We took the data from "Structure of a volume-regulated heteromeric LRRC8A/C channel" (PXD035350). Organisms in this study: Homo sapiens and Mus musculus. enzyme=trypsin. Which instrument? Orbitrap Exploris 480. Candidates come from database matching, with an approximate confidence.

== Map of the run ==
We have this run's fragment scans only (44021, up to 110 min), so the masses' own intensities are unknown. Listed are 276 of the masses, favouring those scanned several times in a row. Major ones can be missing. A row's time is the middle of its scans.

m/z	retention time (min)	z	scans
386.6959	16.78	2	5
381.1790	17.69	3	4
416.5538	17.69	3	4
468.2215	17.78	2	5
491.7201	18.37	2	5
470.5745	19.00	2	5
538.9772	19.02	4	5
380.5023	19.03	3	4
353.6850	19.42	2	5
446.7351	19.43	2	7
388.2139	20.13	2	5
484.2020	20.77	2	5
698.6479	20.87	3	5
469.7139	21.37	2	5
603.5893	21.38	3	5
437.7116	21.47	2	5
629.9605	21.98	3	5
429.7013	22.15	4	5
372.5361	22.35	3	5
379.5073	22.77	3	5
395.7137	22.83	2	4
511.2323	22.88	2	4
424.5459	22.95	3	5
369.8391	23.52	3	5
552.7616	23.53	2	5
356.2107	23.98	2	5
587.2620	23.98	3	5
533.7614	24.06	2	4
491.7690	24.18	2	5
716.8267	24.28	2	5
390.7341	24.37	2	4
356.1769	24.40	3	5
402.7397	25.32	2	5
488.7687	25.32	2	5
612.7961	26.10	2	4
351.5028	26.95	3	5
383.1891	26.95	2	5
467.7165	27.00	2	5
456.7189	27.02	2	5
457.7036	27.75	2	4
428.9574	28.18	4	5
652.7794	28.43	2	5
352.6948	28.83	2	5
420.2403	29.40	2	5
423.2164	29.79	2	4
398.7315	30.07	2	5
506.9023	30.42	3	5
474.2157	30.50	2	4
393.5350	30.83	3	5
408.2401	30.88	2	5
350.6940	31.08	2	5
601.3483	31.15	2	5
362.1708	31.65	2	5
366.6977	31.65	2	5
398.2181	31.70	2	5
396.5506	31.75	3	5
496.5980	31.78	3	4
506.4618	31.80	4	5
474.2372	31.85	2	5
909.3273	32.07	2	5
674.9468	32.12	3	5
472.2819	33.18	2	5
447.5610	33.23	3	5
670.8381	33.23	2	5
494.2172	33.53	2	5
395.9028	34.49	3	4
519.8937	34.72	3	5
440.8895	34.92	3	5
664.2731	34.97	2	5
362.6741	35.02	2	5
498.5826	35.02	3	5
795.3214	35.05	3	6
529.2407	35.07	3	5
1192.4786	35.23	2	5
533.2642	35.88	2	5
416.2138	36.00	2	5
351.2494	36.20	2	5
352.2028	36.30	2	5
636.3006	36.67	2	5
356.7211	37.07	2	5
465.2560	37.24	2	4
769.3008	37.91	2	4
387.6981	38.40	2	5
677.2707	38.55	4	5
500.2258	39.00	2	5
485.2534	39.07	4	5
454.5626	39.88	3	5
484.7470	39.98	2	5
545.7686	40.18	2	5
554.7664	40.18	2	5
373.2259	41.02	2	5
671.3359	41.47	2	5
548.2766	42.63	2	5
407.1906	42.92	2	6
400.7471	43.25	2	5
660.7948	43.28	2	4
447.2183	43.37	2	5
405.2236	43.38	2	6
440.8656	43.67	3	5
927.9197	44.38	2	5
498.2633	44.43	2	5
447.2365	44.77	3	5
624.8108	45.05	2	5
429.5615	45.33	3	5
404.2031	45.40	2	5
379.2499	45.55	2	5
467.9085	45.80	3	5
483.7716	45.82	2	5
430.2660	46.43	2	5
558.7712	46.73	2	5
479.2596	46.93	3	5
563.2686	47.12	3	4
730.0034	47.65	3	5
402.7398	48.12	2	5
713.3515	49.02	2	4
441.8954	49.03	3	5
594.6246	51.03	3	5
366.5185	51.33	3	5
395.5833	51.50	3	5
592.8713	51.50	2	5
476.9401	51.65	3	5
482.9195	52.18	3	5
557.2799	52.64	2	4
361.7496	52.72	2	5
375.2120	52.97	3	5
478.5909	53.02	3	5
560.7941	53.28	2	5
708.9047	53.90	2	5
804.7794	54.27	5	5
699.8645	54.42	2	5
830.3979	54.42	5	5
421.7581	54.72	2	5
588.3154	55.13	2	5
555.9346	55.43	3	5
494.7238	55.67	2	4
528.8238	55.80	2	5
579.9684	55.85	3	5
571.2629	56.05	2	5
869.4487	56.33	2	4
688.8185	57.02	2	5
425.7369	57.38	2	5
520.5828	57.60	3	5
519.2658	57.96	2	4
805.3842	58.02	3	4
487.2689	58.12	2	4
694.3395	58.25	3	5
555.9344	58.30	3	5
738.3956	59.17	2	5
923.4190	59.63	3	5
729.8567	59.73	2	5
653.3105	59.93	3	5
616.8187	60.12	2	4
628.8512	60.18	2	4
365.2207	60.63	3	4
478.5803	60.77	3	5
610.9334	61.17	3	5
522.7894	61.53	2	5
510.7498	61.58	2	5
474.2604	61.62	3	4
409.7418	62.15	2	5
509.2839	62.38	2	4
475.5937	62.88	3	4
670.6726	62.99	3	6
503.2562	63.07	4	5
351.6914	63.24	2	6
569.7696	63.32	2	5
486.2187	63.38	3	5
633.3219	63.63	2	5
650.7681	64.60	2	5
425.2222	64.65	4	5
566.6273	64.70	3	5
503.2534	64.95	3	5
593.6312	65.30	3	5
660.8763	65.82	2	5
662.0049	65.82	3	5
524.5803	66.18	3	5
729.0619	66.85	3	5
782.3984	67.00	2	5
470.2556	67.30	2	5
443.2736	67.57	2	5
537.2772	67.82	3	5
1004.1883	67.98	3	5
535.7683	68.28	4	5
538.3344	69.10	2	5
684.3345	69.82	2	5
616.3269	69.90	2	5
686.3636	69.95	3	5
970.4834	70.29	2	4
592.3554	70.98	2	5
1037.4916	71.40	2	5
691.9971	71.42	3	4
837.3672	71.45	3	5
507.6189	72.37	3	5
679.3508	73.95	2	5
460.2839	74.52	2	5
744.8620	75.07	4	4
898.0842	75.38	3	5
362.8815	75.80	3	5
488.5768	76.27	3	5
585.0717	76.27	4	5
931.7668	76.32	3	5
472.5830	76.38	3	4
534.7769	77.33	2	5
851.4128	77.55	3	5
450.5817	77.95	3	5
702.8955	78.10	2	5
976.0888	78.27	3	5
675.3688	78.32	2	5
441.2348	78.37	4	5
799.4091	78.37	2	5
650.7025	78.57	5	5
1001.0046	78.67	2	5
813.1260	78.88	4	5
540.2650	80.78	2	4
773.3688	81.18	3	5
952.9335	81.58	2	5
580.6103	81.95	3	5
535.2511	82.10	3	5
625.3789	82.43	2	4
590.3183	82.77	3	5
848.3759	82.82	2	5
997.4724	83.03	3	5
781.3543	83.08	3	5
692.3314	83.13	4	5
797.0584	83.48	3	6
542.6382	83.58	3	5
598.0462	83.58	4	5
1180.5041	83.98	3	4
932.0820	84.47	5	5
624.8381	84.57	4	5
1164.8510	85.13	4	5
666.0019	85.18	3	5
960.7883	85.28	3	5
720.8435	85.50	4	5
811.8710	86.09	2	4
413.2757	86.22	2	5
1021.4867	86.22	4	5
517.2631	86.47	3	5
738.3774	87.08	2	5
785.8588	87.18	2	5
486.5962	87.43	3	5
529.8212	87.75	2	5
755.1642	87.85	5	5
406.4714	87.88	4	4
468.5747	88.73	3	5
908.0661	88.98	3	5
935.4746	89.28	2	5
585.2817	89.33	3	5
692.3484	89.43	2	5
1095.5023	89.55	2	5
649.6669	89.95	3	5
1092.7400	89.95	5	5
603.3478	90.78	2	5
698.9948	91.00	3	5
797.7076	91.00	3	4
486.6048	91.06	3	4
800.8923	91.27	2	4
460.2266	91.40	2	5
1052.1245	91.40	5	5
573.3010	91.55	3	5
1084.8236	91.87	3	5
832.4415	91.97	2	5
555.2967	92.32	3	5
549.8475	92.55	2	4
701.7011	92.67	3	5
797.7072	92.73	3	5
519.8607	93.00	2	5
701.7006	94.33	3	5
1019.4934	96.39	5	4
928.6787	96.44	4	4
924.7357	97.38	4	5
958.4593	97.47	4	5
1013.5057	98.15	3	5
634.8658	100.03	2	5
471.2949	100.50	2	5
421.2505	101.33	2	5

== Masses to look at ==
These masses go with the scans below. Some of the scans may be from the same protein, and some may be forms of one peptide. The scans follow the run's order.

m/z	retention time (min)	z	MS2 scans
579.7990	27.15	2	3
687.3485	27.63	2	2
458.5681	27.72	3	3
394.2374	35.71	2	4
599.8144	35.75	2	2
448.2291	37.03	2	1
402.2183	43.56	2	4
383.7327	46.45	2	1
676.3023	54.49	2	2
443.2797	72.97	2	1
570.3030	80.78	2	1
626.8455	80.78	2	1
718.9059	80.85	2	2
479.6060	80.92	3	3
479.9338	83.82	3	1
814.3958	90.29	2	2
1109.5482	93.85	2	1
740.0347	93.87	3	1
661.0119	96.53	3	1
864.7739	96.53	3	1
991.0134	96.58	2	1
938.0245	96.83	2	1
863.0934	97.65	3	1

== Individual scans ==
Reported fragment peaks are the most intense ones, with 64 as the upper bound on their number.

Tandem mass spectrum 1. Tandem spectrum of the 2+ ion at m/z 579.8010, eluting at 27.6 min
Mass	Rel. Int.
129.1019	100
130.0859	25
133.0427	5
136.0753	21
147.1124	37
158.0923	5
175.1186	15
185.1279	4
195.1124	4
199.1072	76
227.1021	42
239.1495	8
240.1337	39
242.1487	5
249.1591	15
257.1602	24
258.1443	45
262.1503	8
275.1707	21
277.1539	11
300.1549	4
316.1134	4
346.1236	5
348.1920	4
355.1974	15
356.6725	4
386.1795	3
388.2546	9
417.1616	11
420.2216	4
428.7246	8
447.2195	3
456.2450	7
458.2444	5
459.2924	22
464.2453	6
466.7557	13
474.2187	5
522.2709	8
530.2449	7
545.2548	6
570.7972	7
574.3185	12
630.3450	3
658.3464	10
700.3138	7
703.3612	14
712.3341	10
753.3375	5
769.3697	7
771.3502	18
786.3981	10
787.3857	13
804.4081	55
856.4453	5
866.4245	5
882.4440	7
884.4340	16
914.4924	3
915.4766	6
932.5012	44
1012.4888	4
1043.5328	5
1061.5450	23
Marked peaks:
- 147.11: y1+ +K
- 275.17: y2+ +Q
- 388.25: y3+ +L
- 459.29: y4+ +A
- 574.32: y5+ +D
- 703.36: y6+ +E
- 804.41: y7+ +T
- 932.50: y8+ +K
- 466.76: y8++
- 1061.55: y9+ +E
- 227.10: b2+ +PE
- 355.20: b3+ +K
- 456.25: b4+ +T
- 700.31: b6+ +ED
- 771.35: b7+ +A
- 386.18: b7++
- 884.43: b8+ +L
- 1012.49: b9+ +Q
- 129.10: y1-H2O+
- 130.09: y1-NH3+
- 257.16: y2-H2O+
- 258.14: y2-NH3+
- 786.40: y7-H2O+
- 787.39: y7-NH3+
- 914.49: y8-H2O+
- 915.48: y8-NH3+
- 458.24: y8-NH3++
- 1043.53: y9-H2O+
- 522.27: y9-H2O++
- 753.34: b7-H2O+
- 866.42: b8-H2O+
- 199.11: a2+
- 856.45: a8+
- 570.80: p-H2O++
- 185.13: int(AL)
- 242.15: int(LQ)
- 300.15: int(DAL)
- 316.11: int(EDA)
- 346.12: int(TED)
- 417.16: int(TEDA)
- 474.22: int(KTED)
Top hit: PEKTEDALQK (confidence 99%)
From: F-actin-uncapping protein LRRC16A (CARMIL1, Q5VZK9)

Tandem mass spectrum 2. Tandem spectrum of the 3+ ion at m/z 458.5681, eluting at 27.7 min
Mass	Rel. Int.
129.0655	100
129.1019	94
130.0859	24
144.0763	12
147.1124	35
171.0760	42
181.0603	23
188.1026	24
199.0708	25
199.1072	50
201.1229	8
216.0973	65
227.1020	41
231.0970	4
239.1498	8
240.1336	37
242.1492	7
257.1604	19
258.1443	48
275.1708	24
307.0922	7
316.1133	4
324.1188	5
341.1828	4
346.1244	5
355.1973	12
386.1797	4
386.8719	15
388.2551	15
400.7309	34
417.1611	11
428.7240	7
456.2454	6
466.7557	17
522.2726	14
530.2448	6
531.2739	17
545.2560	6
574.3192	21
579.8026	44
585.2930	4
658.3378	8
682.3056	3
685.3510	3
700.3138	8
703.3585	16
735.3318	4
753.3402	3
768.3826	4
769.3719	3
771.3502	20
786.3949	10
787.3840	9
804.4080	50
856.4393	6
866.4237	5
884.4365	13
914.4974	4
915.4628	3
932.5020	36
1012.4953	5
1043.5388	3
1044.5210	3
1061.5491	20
Relative to scan 1, this peptide measures about 215.10 Da heavier. The peaks in common include that scan's y2+, y3+, y5+, y6+, y7+, y8+, y8++ and y9+.
Marked peaks:
- 147.11: y1+ +K
- 275.17: y2+ +Q
- 388.26: y3+ +L
- 574.32: y5+ +DA
- 703.36: y6+ +E
- 804.41: y7+ +T
- 932.50: y8+ +K
- 466.76: y8++
- 1061.55: y9+ +E
- 531.27: y9++
- 579.80: y10++ +P
- 386.87: y10+++
- 216.10: b2+ +TN
- 129.10: y1-H2O+
- 130.09: y1-NH3+
- 257.16: y2-H2O+
- 258.14: y2-NH3+
- 685.35: y6-H2O+
- 786.39: y7-H2O+
- 787.38: y7-NH3+
- 914.50: y8-H2O+
- 1043.54: y9-H2O+
- 1044.52: y9-NH3+
- 522.27: y9-H2O++
- 199.07: b2-NH3+
- 188.10: a2+
- 199.11: int(PE-CO)
- 227.10: int(PE)
- 231.10: int(TE)
- 242.15: int(LQ)
- 316.11: int(EDA)
- 346.12: int(TED)
- 355.20: int(PEK)
- 417.16: int(TEDA)
- 456.25: int(PEKT)
- 700.31: int(PEKTED)
Top hit: TNPEKTEDALQK (confidence 99%)
From: F-actin-uncapping protein LRRC16A (CARMIL1, Q5VZK9)

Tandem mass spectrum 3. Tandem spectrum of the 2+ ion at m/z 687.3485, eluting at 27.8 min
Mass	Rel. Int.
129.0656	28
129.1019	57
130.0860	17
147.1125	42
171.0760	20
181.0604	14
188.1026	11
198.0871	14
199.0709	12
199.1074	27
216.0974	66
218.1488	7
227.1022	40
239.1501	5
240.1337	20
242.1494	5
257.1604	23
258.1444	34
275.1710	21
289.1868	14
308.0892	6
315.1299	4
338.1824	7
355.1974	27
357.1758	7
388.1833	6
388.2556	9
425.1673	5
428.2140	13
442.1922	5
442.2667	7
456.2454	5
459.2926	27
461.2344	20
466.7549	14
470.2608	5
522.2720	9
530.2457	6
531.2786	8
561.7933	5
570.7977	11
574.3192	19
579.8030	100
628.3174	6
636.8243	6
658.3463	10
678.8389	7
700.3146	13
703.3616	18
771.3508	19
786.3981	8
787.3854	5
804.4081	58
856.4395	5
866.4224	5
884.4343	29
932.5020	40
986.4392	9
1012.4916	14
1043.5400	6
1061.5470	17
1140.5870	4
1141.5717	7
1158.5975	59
Same neutral mass as scan 2, in a different charge state and at about the same time. The peaks in common include scan 2's y5+, y6+, y7+, y8+, y8++, y9+, y9++ and y10++.
Marked peaks:
- 147.11: y1+ +K
- 275.17: y2+ +Q
- 388.26: y3+ +L
- 459.29: y4+ +A
- 574.32: y5+ +D
- 703.36: y6+ +E
- 804.41: y7+ +T
- 932.50: y8+ +K
- 466.75: y8++
- 1061.55: y9+ +E
- 531.28: y9++
- 1158.60: y10+ +P
- 579.80: y10++
- 636.82: y11++ +N
- 216.10: b2+ +TN
- 442.19: b4+ +PE
- 986.44: b9+
- 129.10: y1-H2O+
- 130.09: y1-NH3+
- 257.16: y2-H2O+
- 258.14: y2-NH3+
- 442.27: y4-NH3+
- 786.40: y7-H2O+
- 787.39: y7-NH3+
- 1043.54: y9-H2O+
- 522.27: y9-H2O++
- 1140.59: y10-H2O+
- 1141.57: y10-NH3+
- 570.80: y10-H2O++
- 628.32: y11-NH3++
- 198.09: b2-H2O+
- 199.07: b2-NH3+
- 425.17: b4-NH3+
- 188.10: a2+
- 678.84: p-NH3++
- 199.11: int(PE-CO)
- 227.10: int(PE)
- 242.15: int(LQ)
- 355.20: int(PEK)
- 428.21: int(DALQ)
- 456.25: int(PEKT)
- 700.31: int(PEKTED)
Top hit: TNPEKTEDALQK (confidence 99%)
From: F-actin-uncapping protein LRRC16A (CARMIL1, Q5VZK9)

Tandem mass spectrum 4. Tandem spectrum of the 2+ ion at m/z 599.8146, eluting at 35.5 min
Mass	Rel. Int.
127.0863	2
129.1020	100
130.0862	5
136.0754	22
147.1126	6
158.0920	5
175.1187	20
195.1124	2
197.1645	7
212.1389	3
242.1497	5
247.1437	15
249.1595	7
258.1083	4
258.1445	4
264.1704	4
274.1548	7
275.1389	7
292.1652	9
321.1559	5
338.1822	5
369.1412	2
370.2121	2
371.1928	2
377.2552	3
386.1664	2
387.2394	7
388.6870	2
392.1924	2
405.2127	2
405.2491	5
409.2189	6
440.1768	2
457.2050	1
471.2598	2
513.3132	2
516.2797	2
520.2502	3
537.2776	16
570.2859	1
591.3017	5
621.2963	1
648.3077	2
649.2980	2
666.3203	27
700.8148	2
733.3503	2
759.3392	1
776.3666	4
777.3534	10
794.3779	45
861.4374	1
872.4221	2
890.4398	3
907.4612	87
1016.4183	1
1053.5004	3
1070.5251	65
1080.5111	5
Marked peaks:
- 175.12: y1+ +R
- 338.18: y2+ +Y
- 409.22: y3+ +A
- 537.28: y4+ +Q
- 666.32: y5+ +E
- 794.38: y6+ +Q
- 907.46: y7+ +L
- 1070.53: y8+ +Y
- 292.17: b2+ +KY
- 405.25: b3+ +L
- 861.44: b7+
- 158.09: y1-NH3+
- 321.16: y2-NH3+
- 392.19: y3-NH3+
- 520.25: y4-NH3+
- 648.31: y5-H2O+
- 649.30: y5-NH3+
- 776.37: y6-H2O+
- 777.35: y6-NH3+
- 388.69: y6-H2O++
- 890.44: y7-NH3+
- 1053.50: y8-NH3+
- 274.15: b2-H2O+
- 275.14: b2-NH3+
- 387.24: b3-H2O+
- 516.28: b4-NH3+
- 264.17: a2+
- 377.26: a3+
- 591.30: p-NH3++
- 242.15: int(LQ)
- 258.11: int(QE)
- 371.19: int(LQE)
- 386.17: int(QEQ)
- 405.21: int(YLQ)
- 457.21: int(QEQA)
- 136.08: imm Y
Top hit: KYLQEQAYR (confidence 99%)
From: F-actin-uncapping protein LRRC16A (CARMIL1, Q5VZK9)

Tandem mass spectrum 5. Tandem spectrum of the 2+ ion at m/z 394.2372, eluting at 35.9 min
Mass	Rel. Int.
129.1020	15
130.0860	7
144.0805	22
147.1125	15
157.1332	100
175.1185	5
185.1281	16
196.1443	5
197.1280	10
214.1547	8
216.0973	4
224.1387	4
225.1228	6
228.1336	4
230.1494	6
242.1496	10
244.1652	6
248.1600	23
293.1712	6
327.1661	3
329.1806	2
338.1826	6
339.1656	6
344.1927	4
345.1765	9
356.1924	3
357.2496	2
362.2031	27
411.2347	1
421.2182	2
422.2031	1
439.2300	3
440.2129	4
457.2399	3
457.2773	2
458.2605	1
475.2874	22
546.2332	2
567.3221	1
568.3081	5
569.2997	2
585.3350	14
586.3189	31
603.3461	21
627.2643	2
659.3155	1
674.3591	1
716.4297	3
Marked peaks:
- 147.11: y1+ +K
- 248.16: y2+ +T
- 362.20: y3+ +N
- 475.29: y4+ +I
- 603.35: y5+ +Q
- 716.43: y6+ +L
- 185.13: b2+ +AL
- 129.10: y1-H2O+
- 130.09: y1-NH3+
- 230.15: y2-H2O+
- 344.19: y3-H2O+
- 345.18: y3-NH3+
- 457.28: y4-H2O+
- 458.26: y4-NH3+
- 585.34: y5-H2O+
- 586.32: y5-NH3+
- 293.17: y5-H2O++
- 157.13: a2+
- 214.15: int(LQ-CO)
- 216.10: int(NT)
- 228.13: int(IN)
- 242.15: int(LQ)
- 329.18: int(INT)
- 356.19: int(QIN)
- 457.24: int(QINT)
Top hit: ALQINTK (confidence 99%)
From: F-actin-uncapping protein LRRC16A (CARMIL1, Q5VZK9)

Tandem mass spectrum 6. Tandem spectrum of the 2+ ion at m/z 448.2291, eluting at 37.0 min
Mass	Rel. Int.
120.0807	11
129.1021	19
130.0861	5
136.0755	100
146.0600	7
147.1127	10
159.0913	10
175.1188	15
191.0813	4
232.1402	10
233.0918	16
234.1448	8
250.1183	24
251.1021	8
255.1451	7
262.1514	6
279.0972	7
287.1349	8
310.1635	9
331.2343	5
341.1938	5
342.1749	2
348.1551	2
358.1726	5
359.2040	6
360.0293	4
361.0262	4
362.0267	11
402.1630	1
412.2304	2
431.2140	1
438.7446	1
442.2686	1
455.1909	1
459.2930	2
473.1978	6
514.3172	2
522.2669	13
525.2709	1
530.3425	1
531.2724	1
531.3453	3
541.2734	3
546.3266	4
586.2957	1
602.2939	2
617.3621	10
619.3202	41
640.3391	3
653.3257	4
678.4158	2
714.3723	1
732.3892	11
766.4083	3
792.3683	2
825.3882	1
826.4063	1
Marked peaks:
- 147.11: y1+ +K
- 331.23: y3+ +AL
- 459.29: y4+ +Q
- 546.33: y5+ +S
- 617.36: y6+ +A
- 732.39: y7+ +D
- 279.10: b2+ +YD
- 129.10: y1-H2O+
- 130.09: y1-NH3+
- 442.27: y4-NH3+
- 714.37: y7-H2O+
- 251.10: a2+
- 287.13: int(ASQ)
- 358.17: int(ASQA)
- 402.16: int(DASQ)
- 136.08: imm Y
Top hit: YDASQALK (confidence 99%)
From: F-actin-uncapping protein LRRC16A (CARMIL1, Q5VZK9)

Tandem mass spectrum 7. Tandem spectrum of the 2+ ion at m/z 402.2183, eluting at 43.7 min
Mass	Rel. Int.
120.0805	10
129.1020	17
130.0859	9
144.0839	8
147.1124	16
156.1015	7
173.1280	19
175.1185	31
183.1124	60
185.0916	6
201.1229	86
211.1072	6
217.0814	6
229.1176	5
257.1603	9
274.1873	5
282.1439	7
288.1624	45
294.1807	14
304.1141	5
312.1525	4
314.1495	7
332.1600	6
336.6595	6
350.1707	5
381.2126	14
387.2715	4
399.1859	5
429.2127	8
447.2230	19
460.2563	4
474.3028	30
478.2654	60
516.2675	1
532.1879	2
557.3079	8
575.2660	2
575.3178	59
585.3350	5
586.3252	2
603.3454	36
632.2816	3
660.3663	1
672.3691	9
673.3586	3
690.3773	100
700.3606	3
Marked peaks:
- 147.11: y1+ +K
- 294.18: y2+ +F
- 381.21: y3+ +S
- 478.27: y4+ +P
- 575.32: y5+ +P
- 288.16: y5++
- 229.12: b2+ +EV
- 129.10: y1-H2O+
- 130.09: y1-NH3+
- 460.26: y4-H2O+
- 557.31: y5-H2O+
- 211.11: b2-H2O+
- 201.12: a2+
- 185.09: int(PS)
- 282.14: int(PPS)
- 314.15: int(PSF-H2O)
- 332.16: int(PSF)
- 429.21: int(PPSF)
- 120.08: imm F
Top hit: EVPPSFK (confidence 99%)
From: F-actin-uncapping protein LRRC16A (CARMIL1, Q5VZK9)

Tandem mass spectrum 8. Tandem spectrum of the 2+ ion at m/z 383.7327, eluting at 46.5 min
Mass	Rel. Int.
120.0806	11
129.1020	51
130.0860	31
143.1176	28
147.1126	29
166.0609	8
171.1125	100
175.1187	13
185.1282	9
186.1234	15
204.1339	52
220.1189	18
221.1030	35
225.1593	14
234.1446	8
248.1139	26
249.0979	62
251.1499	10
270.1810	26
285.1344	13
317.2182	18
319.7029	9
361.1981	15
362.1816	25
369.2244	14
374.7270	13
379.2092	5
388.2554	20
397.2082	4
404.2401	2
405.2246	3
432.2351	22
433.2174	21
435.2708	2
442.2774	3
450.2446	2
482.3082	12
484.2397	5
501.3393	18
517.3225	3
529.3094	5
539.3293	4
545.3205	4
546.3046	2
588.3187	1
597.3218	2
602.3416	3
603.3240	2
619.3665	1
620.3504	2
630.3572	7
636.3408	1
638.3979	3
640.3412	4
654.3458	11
Marked peaks:
- 147.11: y1+ +K
- 204.13: y2+ +G
- 317.22: y3+ +L
- 388.26: y4+ +A
- 501.34: y5+ +L
- 638.40: y6+ +H
- 319.70: y6++
- 379.21: b3+ +QHL
- 450.24: b4+ +A
- 620.35: b6+ +LG
- 129.10: y1-H2O+
- 130.09: y1-NH3+
- 186.12: y2-H2O+
- 248.11: b2-H2O+
- 249.10: b2-NH3+
- 361.20: b3-H2O+
- 362.18: b3-NH3+
- 432.24: b4-H2O+
- 433.22: b4-NH3+
- 545.32: b5-H2O+
- 546.30: b5-NH3+
- 602.34: b6-H2O+
- 603.32: b6-NH3+
- 374.73: p-H2O++
- 143.12: int(LG-CO)
- 171.11: int(LG)
- 185.13: int(LA)
- 251.15: int(HL)
- 435.27: int(HLAL)
Top hit: QHLALGK (confidence 99%)
From: F-actin-uncapping protein LRRC16A (CARMIL1, Q5VZK9)

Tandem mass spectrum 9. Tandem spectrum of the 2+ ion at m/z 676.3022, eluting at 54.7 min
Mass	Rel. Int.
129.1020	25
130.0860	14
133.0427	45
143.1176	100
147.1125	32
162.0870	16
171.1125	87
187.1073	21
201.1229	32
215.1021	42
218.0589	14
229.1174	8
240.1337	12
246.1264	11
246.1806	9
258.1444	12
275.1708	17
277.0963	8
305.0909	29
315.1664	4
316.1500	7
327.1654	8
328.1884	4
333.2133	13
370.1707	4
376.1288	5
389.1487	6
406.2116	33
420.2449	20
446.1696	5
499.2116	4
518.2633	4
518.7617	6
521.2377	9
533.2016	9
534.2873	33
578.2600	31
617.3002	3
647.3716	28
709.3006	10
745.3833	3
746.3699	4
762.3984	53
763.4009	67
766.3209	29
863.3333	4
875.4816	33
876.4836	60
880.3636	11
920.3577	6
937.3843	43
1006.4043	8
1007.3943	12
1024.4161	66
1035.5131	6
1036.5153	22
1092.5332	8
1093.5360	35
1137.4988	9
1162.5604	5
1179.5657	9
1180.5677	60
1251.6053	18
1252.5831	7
Marked peaks:
- 147.11: y1+ +K
- 275.17: y3+ +GA
- 406.21: y4+ +M
- 521.24: y5+ +D
- 578.26: y6+ +G
- 709.30: y7+ +M
- 766.32: y8+ +G
- 880.36: y9+ +N
- 937.38: y10+ +G
- 1024.42: y11+ +S
- 1137.50: y12+ +I
- 215.10: b2+ +VD
- 328.19: b3+ +I
- 129.10: y1-H2O+
- 130.09: y1-NH3+
- 201.12: y2-NH3+
- 258.14: y3-NH3+
- 863.33: y9-NH3+
- 920.36: y10-NH3+
- 1006.40: y11-H2O+
- 1007.39: y11-NH3+
- 187.11: a2+
- 316.15: int(DIS)
Top hit: VDISGNGMGDMGAK (confidence 99%)
From: F-actin-uncapping protein LRRC16A (CARMIL1, Q5VZK9)
Looks chimeric with: VASGC(cam)LDINSSVK, charge 2, m/z 675.34; its peaks: b2+ 171.11, y2+ 246.18, b4+ 315.17, y3+ 333.21, y4+ 420.24, y5+ 534.29, y6+ 647.37, y7+ 762.40, y8+ 875.48, y9+ 1035.51, y10+ 1092.53, y11+ 1179.57

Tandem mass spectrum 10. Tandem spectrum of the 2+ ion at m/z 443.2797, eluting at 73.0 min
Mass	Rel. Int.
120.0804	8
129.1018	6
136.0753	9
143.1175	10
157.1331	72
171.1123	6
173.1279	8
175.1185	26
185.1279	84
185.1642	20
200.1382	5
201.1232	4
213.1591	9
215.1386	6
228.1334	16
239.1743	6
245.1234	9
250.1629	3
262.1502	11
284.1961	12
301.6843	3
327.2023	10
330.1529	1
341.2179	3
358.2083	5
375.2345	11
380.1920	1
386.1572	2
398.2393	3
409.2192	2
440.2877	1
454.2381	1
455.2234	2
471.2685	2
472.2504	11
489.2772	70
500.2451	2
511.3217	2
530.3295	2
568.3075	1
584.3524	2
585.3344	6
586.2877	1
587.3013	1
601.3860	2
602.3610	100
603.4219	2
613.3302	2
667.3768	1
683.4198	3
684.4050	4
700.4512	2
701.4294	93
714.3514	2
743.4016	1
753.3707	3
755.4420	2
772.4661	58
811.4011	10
Marked peaks:
- 175.12: y1+ +R
- 262.15: y2+ +S
- 375.23: y3+ +L
- 489.28: y4+ +N
- 602.36: y5+ +L
- 301.68: y5++
- 701.43: y6+ +V
- 772.47: y7+ +A
- 185.13: b2+ +LA
- 284.20: b3+ +V
- 511.32: b5+ +LN
- 245.12: y2-NH3+
- 358.21: y3-NH3+
- 471.27: y4-H2O+
- 472.25: y4-NH3+
- 584.35: y5-H2O+
- 585.33: y5-NH3+
- 683.42: y6-H2O+
- 684.41: y6-NH3+
- 755.44: y7-NH3+
- 157.13: a2+
- 143.12: int(AV-CO)
- 171.11: int(AV)
- 173.13: int(LS-CO)
- 185.16: int(VL-CO)
- 200.14: int(LN-CO)
- 201.12: int(LS)
- 213.16: int(VL)
- 228.13: int(LN)
- 327.20: int(VLN)
- 341.22: int(LNL)
- 398.24: int(AVLN)
- 440.29: int(VLNL)
Top hit: LAVLNLSR (confidence 99%)
From: F-actin-uncapping protein LRRC16A (CARMIL1, Q5VZK9)

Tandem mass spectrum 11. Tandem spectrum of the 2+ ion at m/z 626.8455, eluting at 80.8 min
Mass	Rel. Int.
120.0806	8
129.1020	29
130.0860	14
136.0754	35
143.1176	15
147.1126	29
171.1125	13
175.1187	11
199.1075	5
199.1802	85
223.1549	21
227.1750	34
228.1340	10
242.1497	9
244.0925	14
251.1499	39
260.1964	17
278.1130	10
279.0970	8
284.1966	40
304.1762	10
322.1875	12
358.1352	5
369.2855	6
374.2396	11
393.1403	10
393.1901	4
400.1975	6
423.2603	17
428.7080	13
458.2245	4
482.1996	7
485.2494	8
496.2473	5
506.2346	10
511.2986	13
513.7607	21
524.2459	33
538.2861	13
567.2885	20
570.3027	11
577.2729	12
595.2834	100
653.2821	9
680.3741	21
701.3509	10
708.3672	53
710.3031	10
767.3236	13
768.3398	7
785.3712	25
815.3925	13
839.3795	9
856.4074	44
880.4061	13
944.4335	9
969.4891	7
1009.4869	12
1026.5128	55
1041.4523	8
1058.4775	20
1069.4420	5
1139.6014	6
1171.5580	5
Marked peaks:
- 147.11: y1+ +K
- 260.20: y2+ +L
- 374.24: y3+ +N
- 511.30: y4+ +H
- 785.37: y6+ +C(cam)N
- 393.19: y6++
- 856.41: y7+ +A
- 428.71: y7++
- 969.49: y8+ +L
- 485.25: y8++
- 1026.51: y9+ +G
- 513.76: y9++
- 1139.60: y10+ +L
- 570.30: y10++
- 227.18: b2+ +LL
- 284.20: b3+ +G
- 129.10: y1-H2O+
- 130.09: y1-NH3+
- 768.34: y6-NH3+
- 839.38: y7-NH3+
- 1009.49: y9-NH3+
- 199.18: a2+
- 143.12: int(LG-CO)
- 171.11: int(LG)
- 228.13: int(NL)
- 242.15: int(GLA)
Top hit: LLGLAC(cam)NHNLK (confidence 99%)
From: F-actin-uncapping protein LRRC16A (CARMIL1, Q5VZK9)

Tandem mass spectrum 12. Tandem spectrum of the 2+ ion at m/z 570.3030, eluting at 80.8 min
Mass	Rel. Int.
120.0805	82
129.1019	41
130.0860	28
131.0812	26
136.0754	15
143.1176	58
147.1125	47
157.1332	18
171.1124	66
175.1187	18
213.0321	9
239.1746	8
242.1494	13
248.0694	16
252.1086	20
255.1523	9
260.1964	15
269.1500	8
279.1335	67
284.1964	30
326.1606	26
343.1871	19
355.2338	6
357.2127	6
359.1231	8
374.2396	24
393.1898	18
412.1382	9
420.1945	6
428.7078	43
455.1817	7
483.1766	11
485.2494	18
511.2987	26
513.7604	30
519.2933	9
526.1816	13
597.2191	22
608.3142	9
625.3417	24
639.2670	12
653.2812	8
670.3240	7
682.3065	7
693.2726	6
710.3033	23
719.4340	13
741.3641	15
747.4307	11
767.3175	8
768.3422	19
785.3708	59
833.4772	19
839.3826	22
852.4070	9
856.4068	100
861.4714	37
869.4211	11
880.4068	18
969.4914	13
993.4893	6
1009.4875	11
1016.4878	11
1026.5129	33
Relative to scan 11, this peptide measures about 113.09 Da lighter. The peaks in common include that scan's y6+, y6++, y7+, y7++, y8+, y8++, y9+ and y9++. Moved by the same mass: scan 11's b3+ to 171.11 (b2+ here).
Marked peaks:
- 147.11: y1+ +K
- 260.20: y2+ +L
- 374.24: y3+ +N
- 511.30: y4+ +H
- 625.34: y5+ +N
- 785.37: y6+ +C(cam)
- 393.19: y6++
- 856.41: y7+ +A
- 428.71: y7++
- 969.49: y8+ +L
- 485.25: y8++
- 1026.51: y9+ +G
- 513.76: y9++
- 171.11: b2+ +LG
- 284.20: b3+ +L
- 355.23: b4+ +A
- 880.41: b8+
- 993.49: b9+ +L
- 129.10: y1-H2O+
- 130.09: y1-NH3+
- 357.21: y3-NH3+
- 608.31: y5-NH3+
- 768.34: y6-NH3+
- 839.38: y7-NH3+
- 420.19: y7-NH3++
- 1009.49: y9-NH3+
- 143.12: a2+
- 852.41: a8+
- 242.15: int(GLA)
- 252.11: int(NH)
- 412.14: int(C(cam)NH)
- 483.18: int(AC(cam)NH)
- 526.18: int(C(cam)NHN)
Top hit: LGLAC(cam)NHNLK (confidence 99%)
From: F-actin-uncapping protein LRRC16A (CARMIL1, Q5VZK9)

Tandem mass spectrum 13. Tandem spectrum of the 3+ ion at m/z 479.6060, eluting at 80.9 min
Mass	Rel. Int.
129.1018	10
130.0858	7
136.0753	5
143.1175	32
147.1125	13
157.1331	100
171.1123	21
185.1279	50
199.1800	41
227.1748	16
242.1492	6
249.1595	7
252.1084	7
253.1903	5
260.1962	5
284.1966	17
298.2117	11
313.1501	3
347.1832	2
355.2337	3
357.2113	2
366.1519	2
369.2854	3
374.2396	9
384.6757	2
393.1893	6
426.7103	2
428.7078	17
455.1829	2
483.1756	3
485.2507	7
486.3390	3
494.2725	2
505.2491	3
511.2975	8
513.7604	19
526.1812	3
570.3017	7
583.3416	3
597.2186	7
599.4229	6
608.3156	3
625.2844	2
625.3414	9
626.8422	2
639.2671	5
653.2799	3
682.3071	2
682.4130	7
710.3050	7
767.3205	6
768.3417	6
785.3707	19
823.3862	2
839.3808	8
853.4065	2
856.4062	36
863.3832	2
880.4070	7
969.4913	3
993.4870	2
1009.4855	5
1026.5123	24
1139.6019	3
Compared with scan 11, the neutral mass is about 184.12 Da heavier. Shared peaks include scan 11's y7+, y7++, y8+, y8++, y9+, y9++, y10+ and y10++.
Marked peaks:
- 147.11: y1+ +K
- 260.20: y2+ +L
- 374.24: y3+ +N
- 511.30: y4+ +H
- 625.34: y5+ +N
- 785.37: y6+ +C(cam)
- 393.19: y6++
- 856.41: y7+ +A
- 428.71: y7++
- 969.49: y8+ +L
- 485.25: y8++
- 1026.51: y9+ +G
- 513.76: y9++
- 1139.60: y10+ +L
- 570.30: y10++
- 626.84: y11++ +L
- 185.13: b2+ +AL
- 298.21: b3+ +L
- 129.10: y1-H2O+
- 130.09: y1-NH3+
- 357.21: y3-NH3+
- 494.27: y4-NH3+
- 608.32: y5-NH3+
- 768.34: y6-NH3+
- 384.68: y6-NH3++
- 839.38: y7-NH3+
- 1009.49: y9-NH3+
- 505.25: y9-NH3++
- 157.13: a2+
- 143.12: int(LG-CO)
- 171.11: int(LG)
- 199.18: int(LL-CO)
- 227.17: int(LL)
- 242.15: int(GLA)
- 252.11: int(NH)
- 284.20: int(LLG)
- 355.23: int(LGLA)
- 366.15: int(NHN)
- 483.18: int(AC(cam)NH)
- 526.18: int(C(cam)NHN)
Top hit: ALLLGLAC(cam)NHNLK (confidence 99%)
From: F-actin-uncapping protein LRRC16A (CARMIL1, Q5VZK9)

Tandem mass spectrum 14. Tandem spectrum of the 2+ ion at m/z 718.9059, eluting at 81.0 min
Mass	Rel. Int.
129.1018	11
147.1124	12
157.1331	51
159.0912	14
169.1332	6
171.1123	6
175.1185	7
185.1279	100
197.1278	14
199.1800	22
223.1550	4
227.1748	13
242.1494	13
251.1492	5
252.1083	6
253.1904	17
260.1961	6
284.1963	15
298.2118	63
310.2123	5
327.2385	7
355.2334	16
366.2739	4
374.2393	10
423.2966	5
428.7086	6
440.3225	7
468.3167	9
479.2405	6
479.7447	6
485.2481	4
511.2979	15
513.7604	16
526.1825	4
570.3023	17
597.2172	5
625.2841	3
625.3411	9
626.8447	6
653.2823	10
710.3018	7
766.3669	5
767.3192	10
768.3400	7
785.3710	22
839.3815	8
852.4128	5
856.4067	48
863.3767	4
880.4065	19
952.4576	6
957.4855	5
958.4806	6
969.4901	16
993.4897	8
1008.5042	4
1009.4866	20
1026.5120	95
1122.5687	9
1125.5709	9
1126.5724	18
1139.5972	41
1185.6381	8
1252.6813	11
The same neutral mass as scan 13, in a different charge state and at about the same time. The peaks in common include scan 13's y7++, y8+, y8++, y9+, y9++, y10+, y10++ and y11++.
Marked peaks:
- 147.11: y1+ +K
- 260.20: y2+ +L
- 374.24: y3+ +N
- 511.30: y4+ +H
- 625.34: y5+ +N
- 785.37: y6+ +C(cam)
- 856.41: y7+ +A
- 428.71: y7++
- 969.49: y8+ +L
- 485.25: y8++
- 1026.51: y9+ +G
- 513.76: y9++
- 1139.60: y10+ +L
- 570.30: y10++
- 1252.68: y11+ +L
- 626.84: y11++
- 185.13: b2+ +AL
- 298.21: b3+ +L
- 468.32: b5+ +LG
- 129.10: y1-H2O+
- 768.34: y6-NH3+
- 839.38: y7-NH3+
- 952.46: y8-NH3+
- 1009.49: y9-NH3+
- 1122.57: y10-NH3+
- 157.13: a2+
- 440.32: a5+
- 171.11: int(LG)
- 199.18: int(LL-CO)
- 227.17: int(LL)
- 242.15: int(GLA)
- 252.11: int(NH)
- 284.20: int(LLG)
- 355.23: int(LGLA)
- 526.18: int(C(cam)NHN)
Top hit: ALLLGLAC(cam)NHNLK (confidence 99%)
From: F-actin-uncapping protein LRRC16A (CARMIL1, Q5VZK9)

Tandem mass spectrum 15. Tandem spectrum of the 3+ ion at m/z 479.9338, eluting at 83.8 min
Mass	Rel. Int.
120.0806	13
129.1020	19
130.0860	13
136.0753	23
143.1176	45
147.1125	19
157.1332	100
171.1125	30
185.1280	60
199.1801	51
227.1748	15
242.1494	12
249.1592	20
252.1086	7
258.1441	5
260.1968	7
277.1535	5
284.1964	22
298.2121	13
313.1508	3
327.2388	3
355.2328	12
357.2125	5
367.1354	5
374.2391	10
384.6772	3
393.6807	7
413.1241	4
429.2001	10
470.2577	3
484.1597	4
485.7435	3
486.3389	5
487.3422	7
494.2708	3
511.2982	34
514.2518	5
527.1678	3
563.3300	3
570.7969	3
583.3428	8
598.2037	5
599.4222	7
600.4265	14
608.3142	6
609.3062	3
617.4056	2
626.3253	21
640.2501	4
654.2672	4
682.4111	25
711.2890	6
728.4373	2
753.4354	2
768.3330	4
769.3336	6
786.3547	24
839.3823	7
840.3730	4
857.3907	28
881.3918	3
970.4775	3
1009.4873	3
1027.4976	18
Compared with scan 14, the neutral mass is about 0.98 Da heavier. The peaks in common include scan 14's b2+, b3+, y1+, y2+, y3+ and y4+. Moved by the same mass, divided by the ion's charge: that scan's y5+ to 626.33, y6+ to 786.35, y7+ to 857.39, y7++ to 429.20, y8+ to 970.48.
Marked peaks:
- 147.11: y1+ +K
- 260.20: y2+ +L
- 374.24: y3+ +N
- 511.30: y4+ +H
- 626.33: y5+ +N(deam)
- 786.35: y6+ +C(cam)
- 393.68: y6++
- 857.39: y7+ +A
- 429.20: y7++
- 970.48: y8+ +L
- 485.74: y8++
- 1027.50: y9+ +G
- 514.25: y9++
- 570.80: y10++ +L
- 185.13: b2+ +AL
- 298.21: b3+ +L
- 129.10: y1-H2O+
- 130.09: y1-NH3+
- 357.21: y3-NH3+
- 494.27: y4-NH3+
- 769.33: y6-NH3+
- 840.37: y7-NH3+
- 157.13: a2+
- 143.12: int(LG-CO)
- 171.11: int(LG)
- 199.18: int(LL-CO)
- 227.17: int(LL)
- 242.15: int(GLA)
- 252.11: int(HN)
- 284.20: int(LLG)
- 355.23: int(LGLA)
- 367.14: int(N(deam)HN)
- 413.12: int(C(cam)N(deam)H)
- 484.16: int(AC(cam)N(deam)H)
- 527.17: int(C(cam)N(deam)HN)
Top hit: ALLLGLAC(cam)N(deam)HNLK (confidence 99%)
From: F-actin-uncapping protein LRRC16A (CARMIL1, Q5VZK9)

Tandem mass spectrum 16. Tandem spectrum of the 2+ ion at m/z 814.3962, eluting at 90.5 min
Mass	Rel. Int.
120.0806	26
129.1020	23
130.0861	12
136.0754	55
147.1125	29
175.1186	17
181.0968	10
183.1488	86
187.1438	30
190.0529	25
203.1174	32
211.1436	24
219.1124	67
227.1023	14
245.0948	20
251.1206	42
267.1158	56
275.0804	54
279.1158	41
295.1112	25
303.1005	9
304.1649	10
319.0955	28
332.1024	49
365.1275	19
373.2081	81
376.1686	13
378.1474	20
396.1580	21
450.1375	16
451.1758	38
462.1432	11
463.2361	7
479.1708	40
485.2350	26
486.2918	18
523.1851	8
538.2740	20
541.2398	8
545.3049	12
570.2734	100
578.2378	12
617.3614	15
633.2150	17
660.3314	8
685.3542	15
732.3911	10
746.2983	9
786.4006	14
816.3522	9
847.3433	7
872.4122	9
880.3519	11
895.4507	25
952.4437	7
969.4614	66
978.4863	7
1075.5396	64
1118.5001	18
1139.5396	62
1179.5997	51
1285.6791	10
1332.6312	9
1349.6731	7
Against scan 6, this peptide measures about 732.33 Da heavier. Shared peaks include that scan's y1+, y6+ and y7+.
Marked peaks:
- 147.11: y1+ +K
- 617.36: y6+
- 732.39: y7+ +D
- 895.45: y8+ +Y
- 1139.54: y10+ +PM(ox)
- 570.27: y10++
- 1349.67: y12+ +PI
- 279.12: b2+ +FM
- 376.17: b3+ +P
- 129.10: y1-H2O+
- 130.09: y1-NH3+
- 978.49: y9-CH4SO+
- 1075.54: y10-CH4SO+
- 538.27: y10-CH4SO++
- 1285.68: y12-CH4SO+
- 251.12: a2+
- 523.19: int(PM(ox)YD)
- 120.08: imm F
- 136.08: imm Y
Top hit: FMPIPM(ox)YDASQALK (confidence 99%)
From: F-actin-uncapping protein LRRC16A (CARMIL1, Q5VZK9)
Looks chimeric with: YMTISDEWDIPEK, charge 2, m/z 813.87; its peaks: b2+ 295.11, y3+ 373.21, b3+ 396.16, y4+ 486.29, y9+ 1118.50, y11+ 1332.63

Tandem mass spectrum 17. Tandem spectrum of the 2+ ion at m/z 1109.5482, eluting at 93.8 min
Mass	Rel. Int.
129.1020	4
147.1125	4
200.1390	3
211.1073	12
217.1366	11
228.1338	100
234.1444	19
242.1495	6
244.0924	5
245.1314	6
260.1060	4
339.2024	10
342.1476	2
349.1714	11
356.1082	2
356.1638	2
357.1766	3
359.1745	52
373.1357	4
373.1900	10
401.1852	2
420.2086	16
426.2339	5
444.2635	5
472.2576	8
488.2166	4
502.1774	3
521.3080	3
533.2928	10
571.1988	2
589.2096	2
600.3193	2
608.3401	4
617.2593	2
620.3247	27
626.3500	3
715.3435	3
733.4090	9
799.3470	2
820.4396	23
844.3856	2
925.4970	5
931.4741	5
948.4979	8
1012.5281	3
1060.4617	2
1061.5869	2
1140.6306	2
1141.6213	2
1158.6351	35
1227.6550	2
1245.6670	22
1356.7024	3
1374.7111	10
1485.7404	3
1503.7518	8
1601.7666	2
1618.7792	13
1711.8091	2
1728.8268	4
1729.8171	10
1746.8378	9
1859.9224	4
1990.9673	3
Marked peaks:
- 147.11: y1+ +K
- 234.14: y2+ +S
- 349.17: y3+ +D
- 420.21: y4+ +A
- 533.29: y5+ +L
- 620.32: y6+ +S
- 733.41: y7+ +L
- 820.44: y8+ +S
- 948.50: y9+ +Q
- 1061.59: y10+ +L
- 1158.64: y11+ +P
- 1245.67: y12+ +S
- 1374.71: y13+ +E
- 1503.75: y14+ +E
- 1618.78: y15+ +D
- 1746.84: y16+ +Q
- 1859.92: y17+ +I
- 1990.97: y18+ +M
- 228.13: b2+ +VQ
- 359.17: b3+ +M
- 472.26: b4+ +I
- 600.32: b5+ +Q
- 715.34: b6+ +D
- 844.39: b7+ +E
- 1060.46: b9+ +ES
- 129.10: y1-H2O+
- 931.47: y9-NH3+
- 1140.63: y11-H2O+
- 1227.66: y12-H2O+
- 1356.70: y13-H2O+
- 1485.74: y14-H2O+
- 1601.77: y15-NH3+
- 1728.83: y16-H2O+
- 1729.82: y16-NH3+
- 211.11: b2-NH3+
- 342.15: b3-NH3+
- 200.14: a2+
- 444.26: a4+
- 217.14: int(MI-CO)
- 242.15: int(IQ)
- 244.09: int(QD)
- 245.13: int(MI)
- 260.11: int(QM)
- 339.20: int(PLQ)
- 357.18: int(IQD)
- 373.14: int(QDE)
- 373.19: int(QMI)
- 426.23: int(SPLQ)
- 488.22: int(MIQD)
- 502.18: int(QDEE)
- 626.35: int(PLQSLS)
Top hit: VQMIQDEESPLQSLSLADSK (confidence 99%)
From: F-actin-uncapping protein LRRC16A (CARMIL1, Q5VZK9)

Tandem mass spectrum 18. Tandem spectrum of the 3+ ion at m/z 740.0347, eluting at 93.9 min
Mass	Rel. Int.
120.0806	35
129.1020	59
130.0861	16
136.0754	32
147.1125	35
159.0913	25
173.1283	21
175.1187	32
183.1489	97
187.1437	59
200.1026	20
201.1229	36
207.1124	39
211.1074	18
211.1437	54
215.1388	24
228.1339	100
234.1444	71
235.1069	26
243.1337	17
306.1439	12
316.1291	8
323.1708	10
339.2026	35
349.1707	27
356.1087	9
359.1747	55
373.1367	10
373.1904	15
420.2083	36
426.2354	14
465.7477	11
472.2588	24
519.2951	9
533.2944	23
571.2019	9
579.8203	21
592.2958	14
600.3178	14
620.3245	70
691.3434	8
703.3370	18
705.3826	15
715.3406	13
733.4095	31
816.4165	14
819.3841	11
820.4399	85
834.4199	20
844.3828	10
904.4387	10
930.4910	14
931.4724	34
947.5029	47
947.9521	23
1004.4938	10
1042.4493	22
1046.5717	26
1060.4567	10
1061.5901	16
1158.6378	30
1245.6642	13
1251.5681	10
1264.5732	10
The same neutral mass as scan 17, at another charge and at about the same time. Recurring here: that scan's y4+, y5+, y6+, y7+, y8+, y10+, y11+ and y12+.
Marked peaks:
- 147.11: y1+ +K
- 234.14: y2+ +S
- 349.17: y3+ +D
- 420.21: y4+ +A
- 533.29: y5+ +L
- 620.32: y6+ +S
- 733.41: y7+ +L
- 820.44: y8+ +S
- 1061.59: y10+ +LQ
- 1158.64: y11+ +P
- 579.82: y11++
- 1245.66: y12+ +S
- 228.13: b2+ +VQ
- 359.17: b3+ +M
- 472.26: b4+ +I
- 600.32: b5+ +Q
- 715.34: b6+ +D
- 844.38: b7+ +E
- 1060.46: b9+ +ES
- 129.10: y1-H2O+
- 130.09: y1-NH3+
- 930.49: y9-H2O+
- 931.47: y9-NH3+
- 465.75: y9-H2O++
- 211.11: b2-NH3+
- 1042.45: b9-H2O+
- 173.13: int(SL-CO)
- 183.15: int(PL-CO)
- 201.12: int(SL)
- 211.14: int(PL)
- 339.20: int(PLQ)
- 373.14: int(QDE)
- 373.19: int(QMI)
- 426.24: int(SPLQ)
Top hit: VQMIQDEESPLQSLSLADSK (confidence 99%)
From: F-actin-uncapping protein LRRC16A (CARMIL1, Q5VZK9)

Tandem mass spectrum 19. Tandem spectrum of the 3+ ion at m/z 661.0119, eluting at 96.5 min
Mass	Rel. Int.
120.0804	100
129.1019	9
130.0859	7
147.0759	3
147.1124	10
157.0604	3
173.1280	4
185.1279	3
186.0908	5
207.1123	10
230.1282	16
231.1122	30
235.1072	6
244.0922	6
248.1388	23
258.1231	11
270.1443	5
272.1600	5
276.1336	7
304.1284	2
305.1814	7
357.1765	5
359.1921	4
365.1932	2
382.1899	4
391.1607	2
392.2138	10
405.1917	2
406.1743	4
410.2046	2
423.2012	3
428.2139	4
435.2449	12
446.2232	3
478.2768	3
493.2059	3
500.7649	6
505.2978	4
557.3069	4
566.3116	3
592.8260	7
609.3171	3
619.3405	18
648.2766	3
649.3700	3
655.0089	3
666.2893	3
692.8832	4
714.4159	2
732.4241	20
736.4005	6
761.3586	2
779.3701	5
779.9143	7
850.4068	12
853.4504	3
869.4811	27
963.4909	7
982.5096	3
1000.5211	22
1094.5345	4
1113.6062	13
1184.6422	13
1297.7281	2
Marked peaks:
- 147.11: y1+ +K
- 305.18: y3+ +GT
- 392.21: y4+ +S
- 505.30: y5+ +L
- 619.34: y6+ +N
- 732.42: y7+ +I
- 869.48: y8+ +H
- 435.24: y8++
- 1000.52: y9+ +M
- 500.76: y9++
- 1113.61: y10+ +L
- 557.31: y10++
- 1184.64: y11+ +A
- 592.83: y11++
- 1297.73: y12+ +L
- 649.37: y12++
- 692.88: y13++ +S
- 736.40: y14++ +S
- 779.91: y15++ +S
- 853.45: y16++ +F
- 276.13: b2+ +QF
- 423.20: b3+ +F
- 129.10: y1-H2O+
- 130.09: y1-NH3+
- 714.42: y7-H2O+
- 982.51: y9-H2O+
- 258.12: b2-H2O+
- 405.19: b3-H2O+
- 406.17: b3-NH3+
- 493.21: b4-NH3+
- 666.29: b6-H2O+
- 779.37: b7-H2O+
- 850.41: b8-H2O+
- 963.49: b9-H2O+
- 1094.53: b10-H2O+
- 248.14: a2+
- 655.01: p-H2O+++
- 185.13: int(LA)
- 207.11: int(FS-CO)
- 235.11: int(FS)
- 272.16: int(SLA)
- 359.19: int(SSLA)
- 365.19: int(HIN)
- 382.19: int(LMH)
- 478.28: int(HINL)
- 120.08: imm F
Top hit: QFFSSSLALMHINLSGTK (confidence 99%)
From: F-actin-uncapping protein LRRC16A (CARMIL1, Q5VZK9)

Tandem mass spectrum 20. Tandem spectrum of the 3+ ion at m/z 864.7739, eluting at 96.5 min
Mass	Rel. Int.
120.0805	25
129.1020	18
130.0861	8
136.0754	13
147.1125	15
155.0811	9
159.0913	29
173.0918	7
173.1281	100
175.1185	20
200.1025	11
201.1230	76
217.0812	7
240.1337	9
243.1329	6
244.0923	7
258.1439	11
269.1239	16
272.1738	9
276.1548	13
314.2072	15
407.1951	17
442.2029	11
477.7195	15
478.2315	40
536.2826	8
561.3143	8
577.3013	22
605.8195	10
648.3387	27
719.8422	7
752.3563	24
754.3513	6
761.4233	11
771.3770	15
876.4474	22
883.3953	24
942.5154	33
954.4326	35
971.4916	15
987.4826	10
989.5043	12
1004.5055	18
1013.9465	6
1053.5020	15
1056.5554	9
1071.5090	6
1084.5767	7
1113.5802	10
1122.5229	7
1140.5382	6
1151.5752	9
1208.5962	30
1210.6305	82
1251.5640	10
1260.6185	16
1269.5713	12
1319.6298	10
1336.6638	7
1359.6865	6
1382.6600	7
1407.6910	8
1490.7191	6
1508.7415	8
Marked peaks:
- 147.11: y1+ +K
- 276.15: y2+ +E
- 407.20: y3+ +M
- 478.23: y4+ +A
- 577.30: y5+ +V
- 648.34: y6+ +A
- 761.42: y7+ +I
- 876.45: y8+ +D
- 1004.51: y9+ +Q
- 1151.58: y10+ +F
- 1208.60: y11+ +G
- 1336.66: y12+ +Q
- 1407.69: y13+ +A
- 1508.74: y14+ +T
- 989.50: y18++
- 201.12: b2+ +TV
- 314.21: b3+ +I
- 971.49: b8+
- 1084.58: b9+ +I
- 129.10: y1-H2O+
- 130.09: y1-NH3+
- 258.14: y2-H2O+
- 987.48: y9-NH3+
- 1319.63: y12-NH3+
- 1490.72: y14-H2O+
- 173.13: a2+
- 155.08: int(TA-H2O)
- 173.09: int(TA)
- 200.10: int(AQ)
- 244.09: int(QD)
- 120.08: imm F
- 159.09: imm W
Top hit: TVIWDKNNITAQGFQDIAVAMEK (confidence 99%)
From: F-actin-uncapping protein LRRC16A (CARMIL1, Q5VZK9)

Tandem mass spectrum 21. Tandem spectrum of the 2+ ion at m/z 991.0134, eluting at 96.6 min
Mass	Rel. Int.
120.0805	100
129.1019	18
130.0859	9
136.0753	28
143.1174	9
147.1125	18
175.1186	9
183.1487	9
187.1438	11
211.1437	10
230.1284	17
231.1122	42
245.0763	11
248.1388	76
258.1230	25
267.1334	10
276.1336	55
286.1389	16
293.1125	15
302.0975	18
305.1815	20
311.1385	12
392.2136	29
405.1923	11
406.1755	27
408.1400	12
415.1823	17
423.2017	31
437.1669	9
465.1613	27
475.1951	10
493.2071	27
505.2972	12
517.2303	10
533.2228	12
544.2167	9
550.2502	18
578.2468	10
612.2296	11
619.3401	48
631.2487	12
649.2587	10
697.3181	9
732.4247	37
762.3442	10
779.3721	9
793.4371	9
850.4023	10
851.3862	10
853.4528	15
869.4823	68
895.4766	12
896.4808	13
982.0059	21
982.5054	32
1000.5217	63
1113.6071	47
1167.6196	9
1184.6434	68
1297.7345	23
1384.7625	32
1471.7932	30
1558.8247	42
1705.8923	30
The same neutral mass as scan 19, at another charge and at about the same time. Shared peaks include scan 19's y6+, y7+, y8+, y9+, y10+, y11+, y12+ and y16++.
Marked peaks:
- 147.11: y1+ +K
- 305.18: y3+ +GT
- 392.21: y4+ +S
- 505.30: y5+ +L
- 619.34: y6+ +N
- 732.42: y7+ +I
- 869.48: y8+ +H
- 1000.52: y9+ +M
- 1113.61: y10+ +L
- 1184.64: y11+ +A
- 1297.73: y12+ +L
- 1384.76: y13+ +S
- 1471.79: y14+ +S
- 1558.82: y15+ +S
- 1705.89: y16+ +F
- 853.45: y16++
- 276.13: b2+ +QF
- 423.20: b3+ +F
- 129.10: y1-H2O+
- 130.09: y1-NH3+
- 1167.62: y11-NH3+
- 258.12: b2-H2O+
- 405.19: b3-H2O+
- 406.18: b3-NH3+
- 493.21: b4-NH3+
- 779.37: b7-H2O+
- 850.40: b8-H2O+
- 851.39: b8-NH3+
- 248.14: a2+
- 982.01: p-H2O++
- 982.51: p-NH3++
- 120.08: imm F
Top hit: QFFSSSLALMHINLSGTK (confidence 99%)
From: F-actin-uncapping protein LRRC16A (CARMIL1, Q5VZK9)

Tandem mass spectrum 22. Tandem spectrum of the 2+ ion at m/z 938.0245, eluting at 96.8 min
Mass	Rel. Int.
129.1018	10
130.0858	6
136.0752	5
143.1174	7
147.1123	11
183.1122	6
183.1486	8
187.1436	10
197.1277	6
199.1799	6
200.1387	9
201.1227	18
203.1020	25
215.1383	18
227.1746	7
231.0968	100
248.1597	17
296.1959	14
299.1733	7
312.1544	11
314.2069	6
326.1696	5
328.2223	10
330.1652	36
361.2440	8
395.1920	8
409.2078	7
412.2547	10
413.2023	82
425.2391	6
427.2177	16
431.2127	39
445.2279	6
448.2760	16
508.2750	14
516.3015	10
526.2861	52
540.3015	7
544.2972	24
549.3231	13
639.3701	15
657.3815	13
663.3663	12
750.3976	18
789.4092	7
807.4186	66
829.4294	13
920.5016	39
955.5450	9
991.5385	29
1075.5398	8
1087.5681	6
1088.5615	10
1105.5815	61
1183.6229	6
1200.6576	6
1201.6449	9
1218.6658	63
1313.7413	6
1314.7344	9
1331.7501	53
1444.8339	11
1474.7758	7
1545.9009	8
Marked peaks:
- 147.11: y1+ +K
- 248.16: y2+ +T
- 361.24: y3+ +L
- 448.28: y4+ +S
- 549.32: y5+ +T
- 663.37: y6+ +N
- 750.40: y7+ +S
- 807.42: y8+ +G
- 920.50: y9+ +L
- 991.54: y10+ +A
- 1105.58: y11+ +N
- 1218.67: y12+ +I
- 1331.75: y13+ +I
- 1444.83: y14+ +I
- 231.10: b2+ +TE
- 330.17: b3+ +V
- 431.21: b4+ +T
- 544.30: b5+ +I
- 657.38: b6+ +I
- 955.55: b9+ +INA
- 129.10: y1-H2O+
- 130.09: y1-NH3+
- 789.41: y8-H2O+
- 1087.57: y11-H2O+
- 1088.56: y11-NH3+
- 1200.66: y12-H2O+
- 1201.64: y12-NH3+
- 1313.74: y13-H2O+
- 1314.73: y13-NH3+
- 312.15: b3-H2O+
- 413.20: b4-H2O+
- 526.29: b5-H2O+
- 639.37: b6-H2O+
- 203.10: a2+
- 516.30: a5+
- 183.11: int(VT-H2O)
- 187.14: int(TI-CO)
- 197.13: int(TI-H2O)
- 199.18: int(II-CO)
- 201.12: int(VT)
- 215.14: int(TI)
- 227.17: int(II)
- 296.20: int(VTI-H2O)
- 299.17: int(INA)
- 314.21: int(VTI)
- 328.22: int(TII)
- 412.25: int(IINA)
Top hit: TEVTIIINALGSNTSLTK (confidence 99%)
From: F-actin-uncapping protein LRRC16A (CARMIL1, Q5VZK9)

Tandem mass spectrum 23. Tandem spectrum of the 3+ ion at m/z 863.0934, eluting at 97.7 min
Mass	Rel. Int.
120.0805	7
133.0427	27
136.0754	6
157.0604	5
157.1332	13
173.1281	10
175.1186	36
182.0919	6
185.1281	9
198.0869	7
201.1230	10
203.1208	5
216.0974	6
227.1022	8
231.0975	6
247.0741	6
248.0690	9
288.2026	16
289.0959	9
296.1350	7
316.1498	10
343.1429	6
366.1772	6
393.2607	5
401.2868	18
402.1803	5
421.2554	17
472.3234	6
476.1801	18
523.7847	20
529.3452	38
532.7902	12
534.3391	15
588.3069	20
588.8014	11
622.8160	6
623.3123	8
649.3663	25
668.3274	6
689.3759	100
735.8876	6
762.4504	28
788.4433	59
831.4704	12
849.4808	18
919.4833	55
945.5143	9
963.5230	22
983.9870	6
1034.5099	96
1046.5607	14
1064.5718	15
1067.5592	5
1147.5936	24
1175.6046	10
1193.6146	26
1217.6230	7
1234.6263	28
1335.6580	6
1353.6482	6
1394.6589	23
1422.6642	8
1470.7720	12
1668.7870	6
Marked peaks:
- 175.12: y1+ +R
- 288.20: y2+ +L
- 401.29: y3+ +L
- 472.32: y4+ +A
- 529.35: y5+ +G
- 689.38: y6+ +C(cam)
- 788.44: y7+ +V
- 919.48: y8+ +M
- 1034.51: y9+ +D
- 1147.59: y10+ +L
- 1234.63: y11+ +S
- 1394.66: y12+ +C(cam)
- 185.13: b2+ +AI
- 421.26: b4+ +VH
- 534.34: b5+ +L
- 649.37: b6+ +D
- 762.45: b7+ +L
- 849.48: b8+ +S
- 963.52: b9+ +N
- 1064.57: b10+ +T
- 532.79: b10++
- 1193.61: b11+ +E
- 1353.65: b12+ +C(cam)
- 1668.79: b15+ +SLD
- 831.47: b8-H2O+
- 945.51: b9-H2O+
- 1046.56: b10-H2O+
- 523.78: b10-H2O++
- 1175.60: b11-H2O+
- 588.31: b11-H2O++
- 588.80: b11-NH3++
- 668.33: b12-H2O++
- 1422.66: b13-H2O+
- 157.13: a2+
- 393.26: a4+
- 173.13: int(LS-CO)
- 198.09: int(NT-H2O)
- 201.12: int(LS)
- 216.10: int(NT)
- 231.10: int(TE)
- 247.07: int(DM)
- 248.07: int(C(cam)S)
- 289.10: int(C(cam)GA)
- 316.15: int(DLS)
- 366.18: int(HLD)
- 402.18: int(C(cam)GAL)
- 476.18: int(C(cam)SLD)
- 133.04: imm C(cam)
Top hit: AIVHLDLSNTEC(cam)SLDMVC(cam)GALLR (confidence 99%)
From: F-actin-uncapping protein LRRC16A (CARMIL1, Q5VZK9)

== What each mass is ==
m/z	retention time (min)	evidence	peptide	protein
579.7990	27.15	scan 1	PEKTEDALQK	CARMIL1
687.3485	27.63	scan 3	TNPEKTEDALQK	CARMIL1
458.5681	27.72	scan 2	TNPEKTEDALQK	CARMIL1
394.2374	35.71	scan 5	ALQINTK	CARMIL1
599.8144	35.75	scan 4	KYLQEQAYR	CARMIL1
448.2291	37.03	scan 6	YDASQALK	CARMIL1
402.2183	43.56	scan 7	EVPPSFK	CARMIL1
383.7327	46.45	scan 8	QHLALGK	CARMIL1
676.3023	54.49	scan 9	VDISGNGMGDMGAK	CARMIL1
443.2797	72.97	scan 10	LAVLNLSR	CARMIL1
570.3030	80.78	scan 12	LGLAC(cam)NHNLK	CARMIL1
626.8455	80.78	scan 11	LLGLAC(cam)NHNLK	CARMIL1
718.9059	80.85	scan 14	ALLLGLAC(cam)NHNLK	CARMIL1
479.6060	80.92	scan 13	ALLLGLAC(cam)NHNLK	CARMIL1
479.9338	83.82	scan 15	ALLLGLAC(cam)N(deam)HNLK	CARMIL1
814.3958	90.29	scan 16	FMPIPM(ox)YDASQALK	CARMIL1
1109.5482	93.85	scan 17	VQMIQDEESPLQSLSLADSK	CARMIL1
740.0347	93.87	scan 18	VQMIQDEESPLQSLSLADSK	CARMIL1
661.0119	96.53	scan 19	QFFSSSLALMHINLSGTK	CARMIL1
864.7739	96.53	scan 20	TVIWDKNNITAQGFQDIAVAMEK	CARMIL1
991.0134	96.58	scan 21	QFFSSSLALMHINLSGTK	CARMIL1
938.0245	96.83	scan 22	TEVTIIINALGSNTSLTK	CARMIL1
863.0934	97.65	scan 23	AIVHLDLSNTEC(cam)SLDMVC(cam)GALLR	CARMIL1

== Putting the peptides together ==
- Scans 1, 2, 3, 4, 5, 6, 7, 8, 9, 10, 11, 12, 13, 14, 15, 16, 17, 18, 19, 20, 21, 22 and 23: 18 peptides of F-actin-uncapping protein LRRC16A (CARMIL1, Q5VZK9). These scans cover residues 366-388, 394-401, 411-435, 443-455, 512-518, 536-555, 558-589, 594-600, 603-625, 631-656 and 669-677 of its 1371 residues.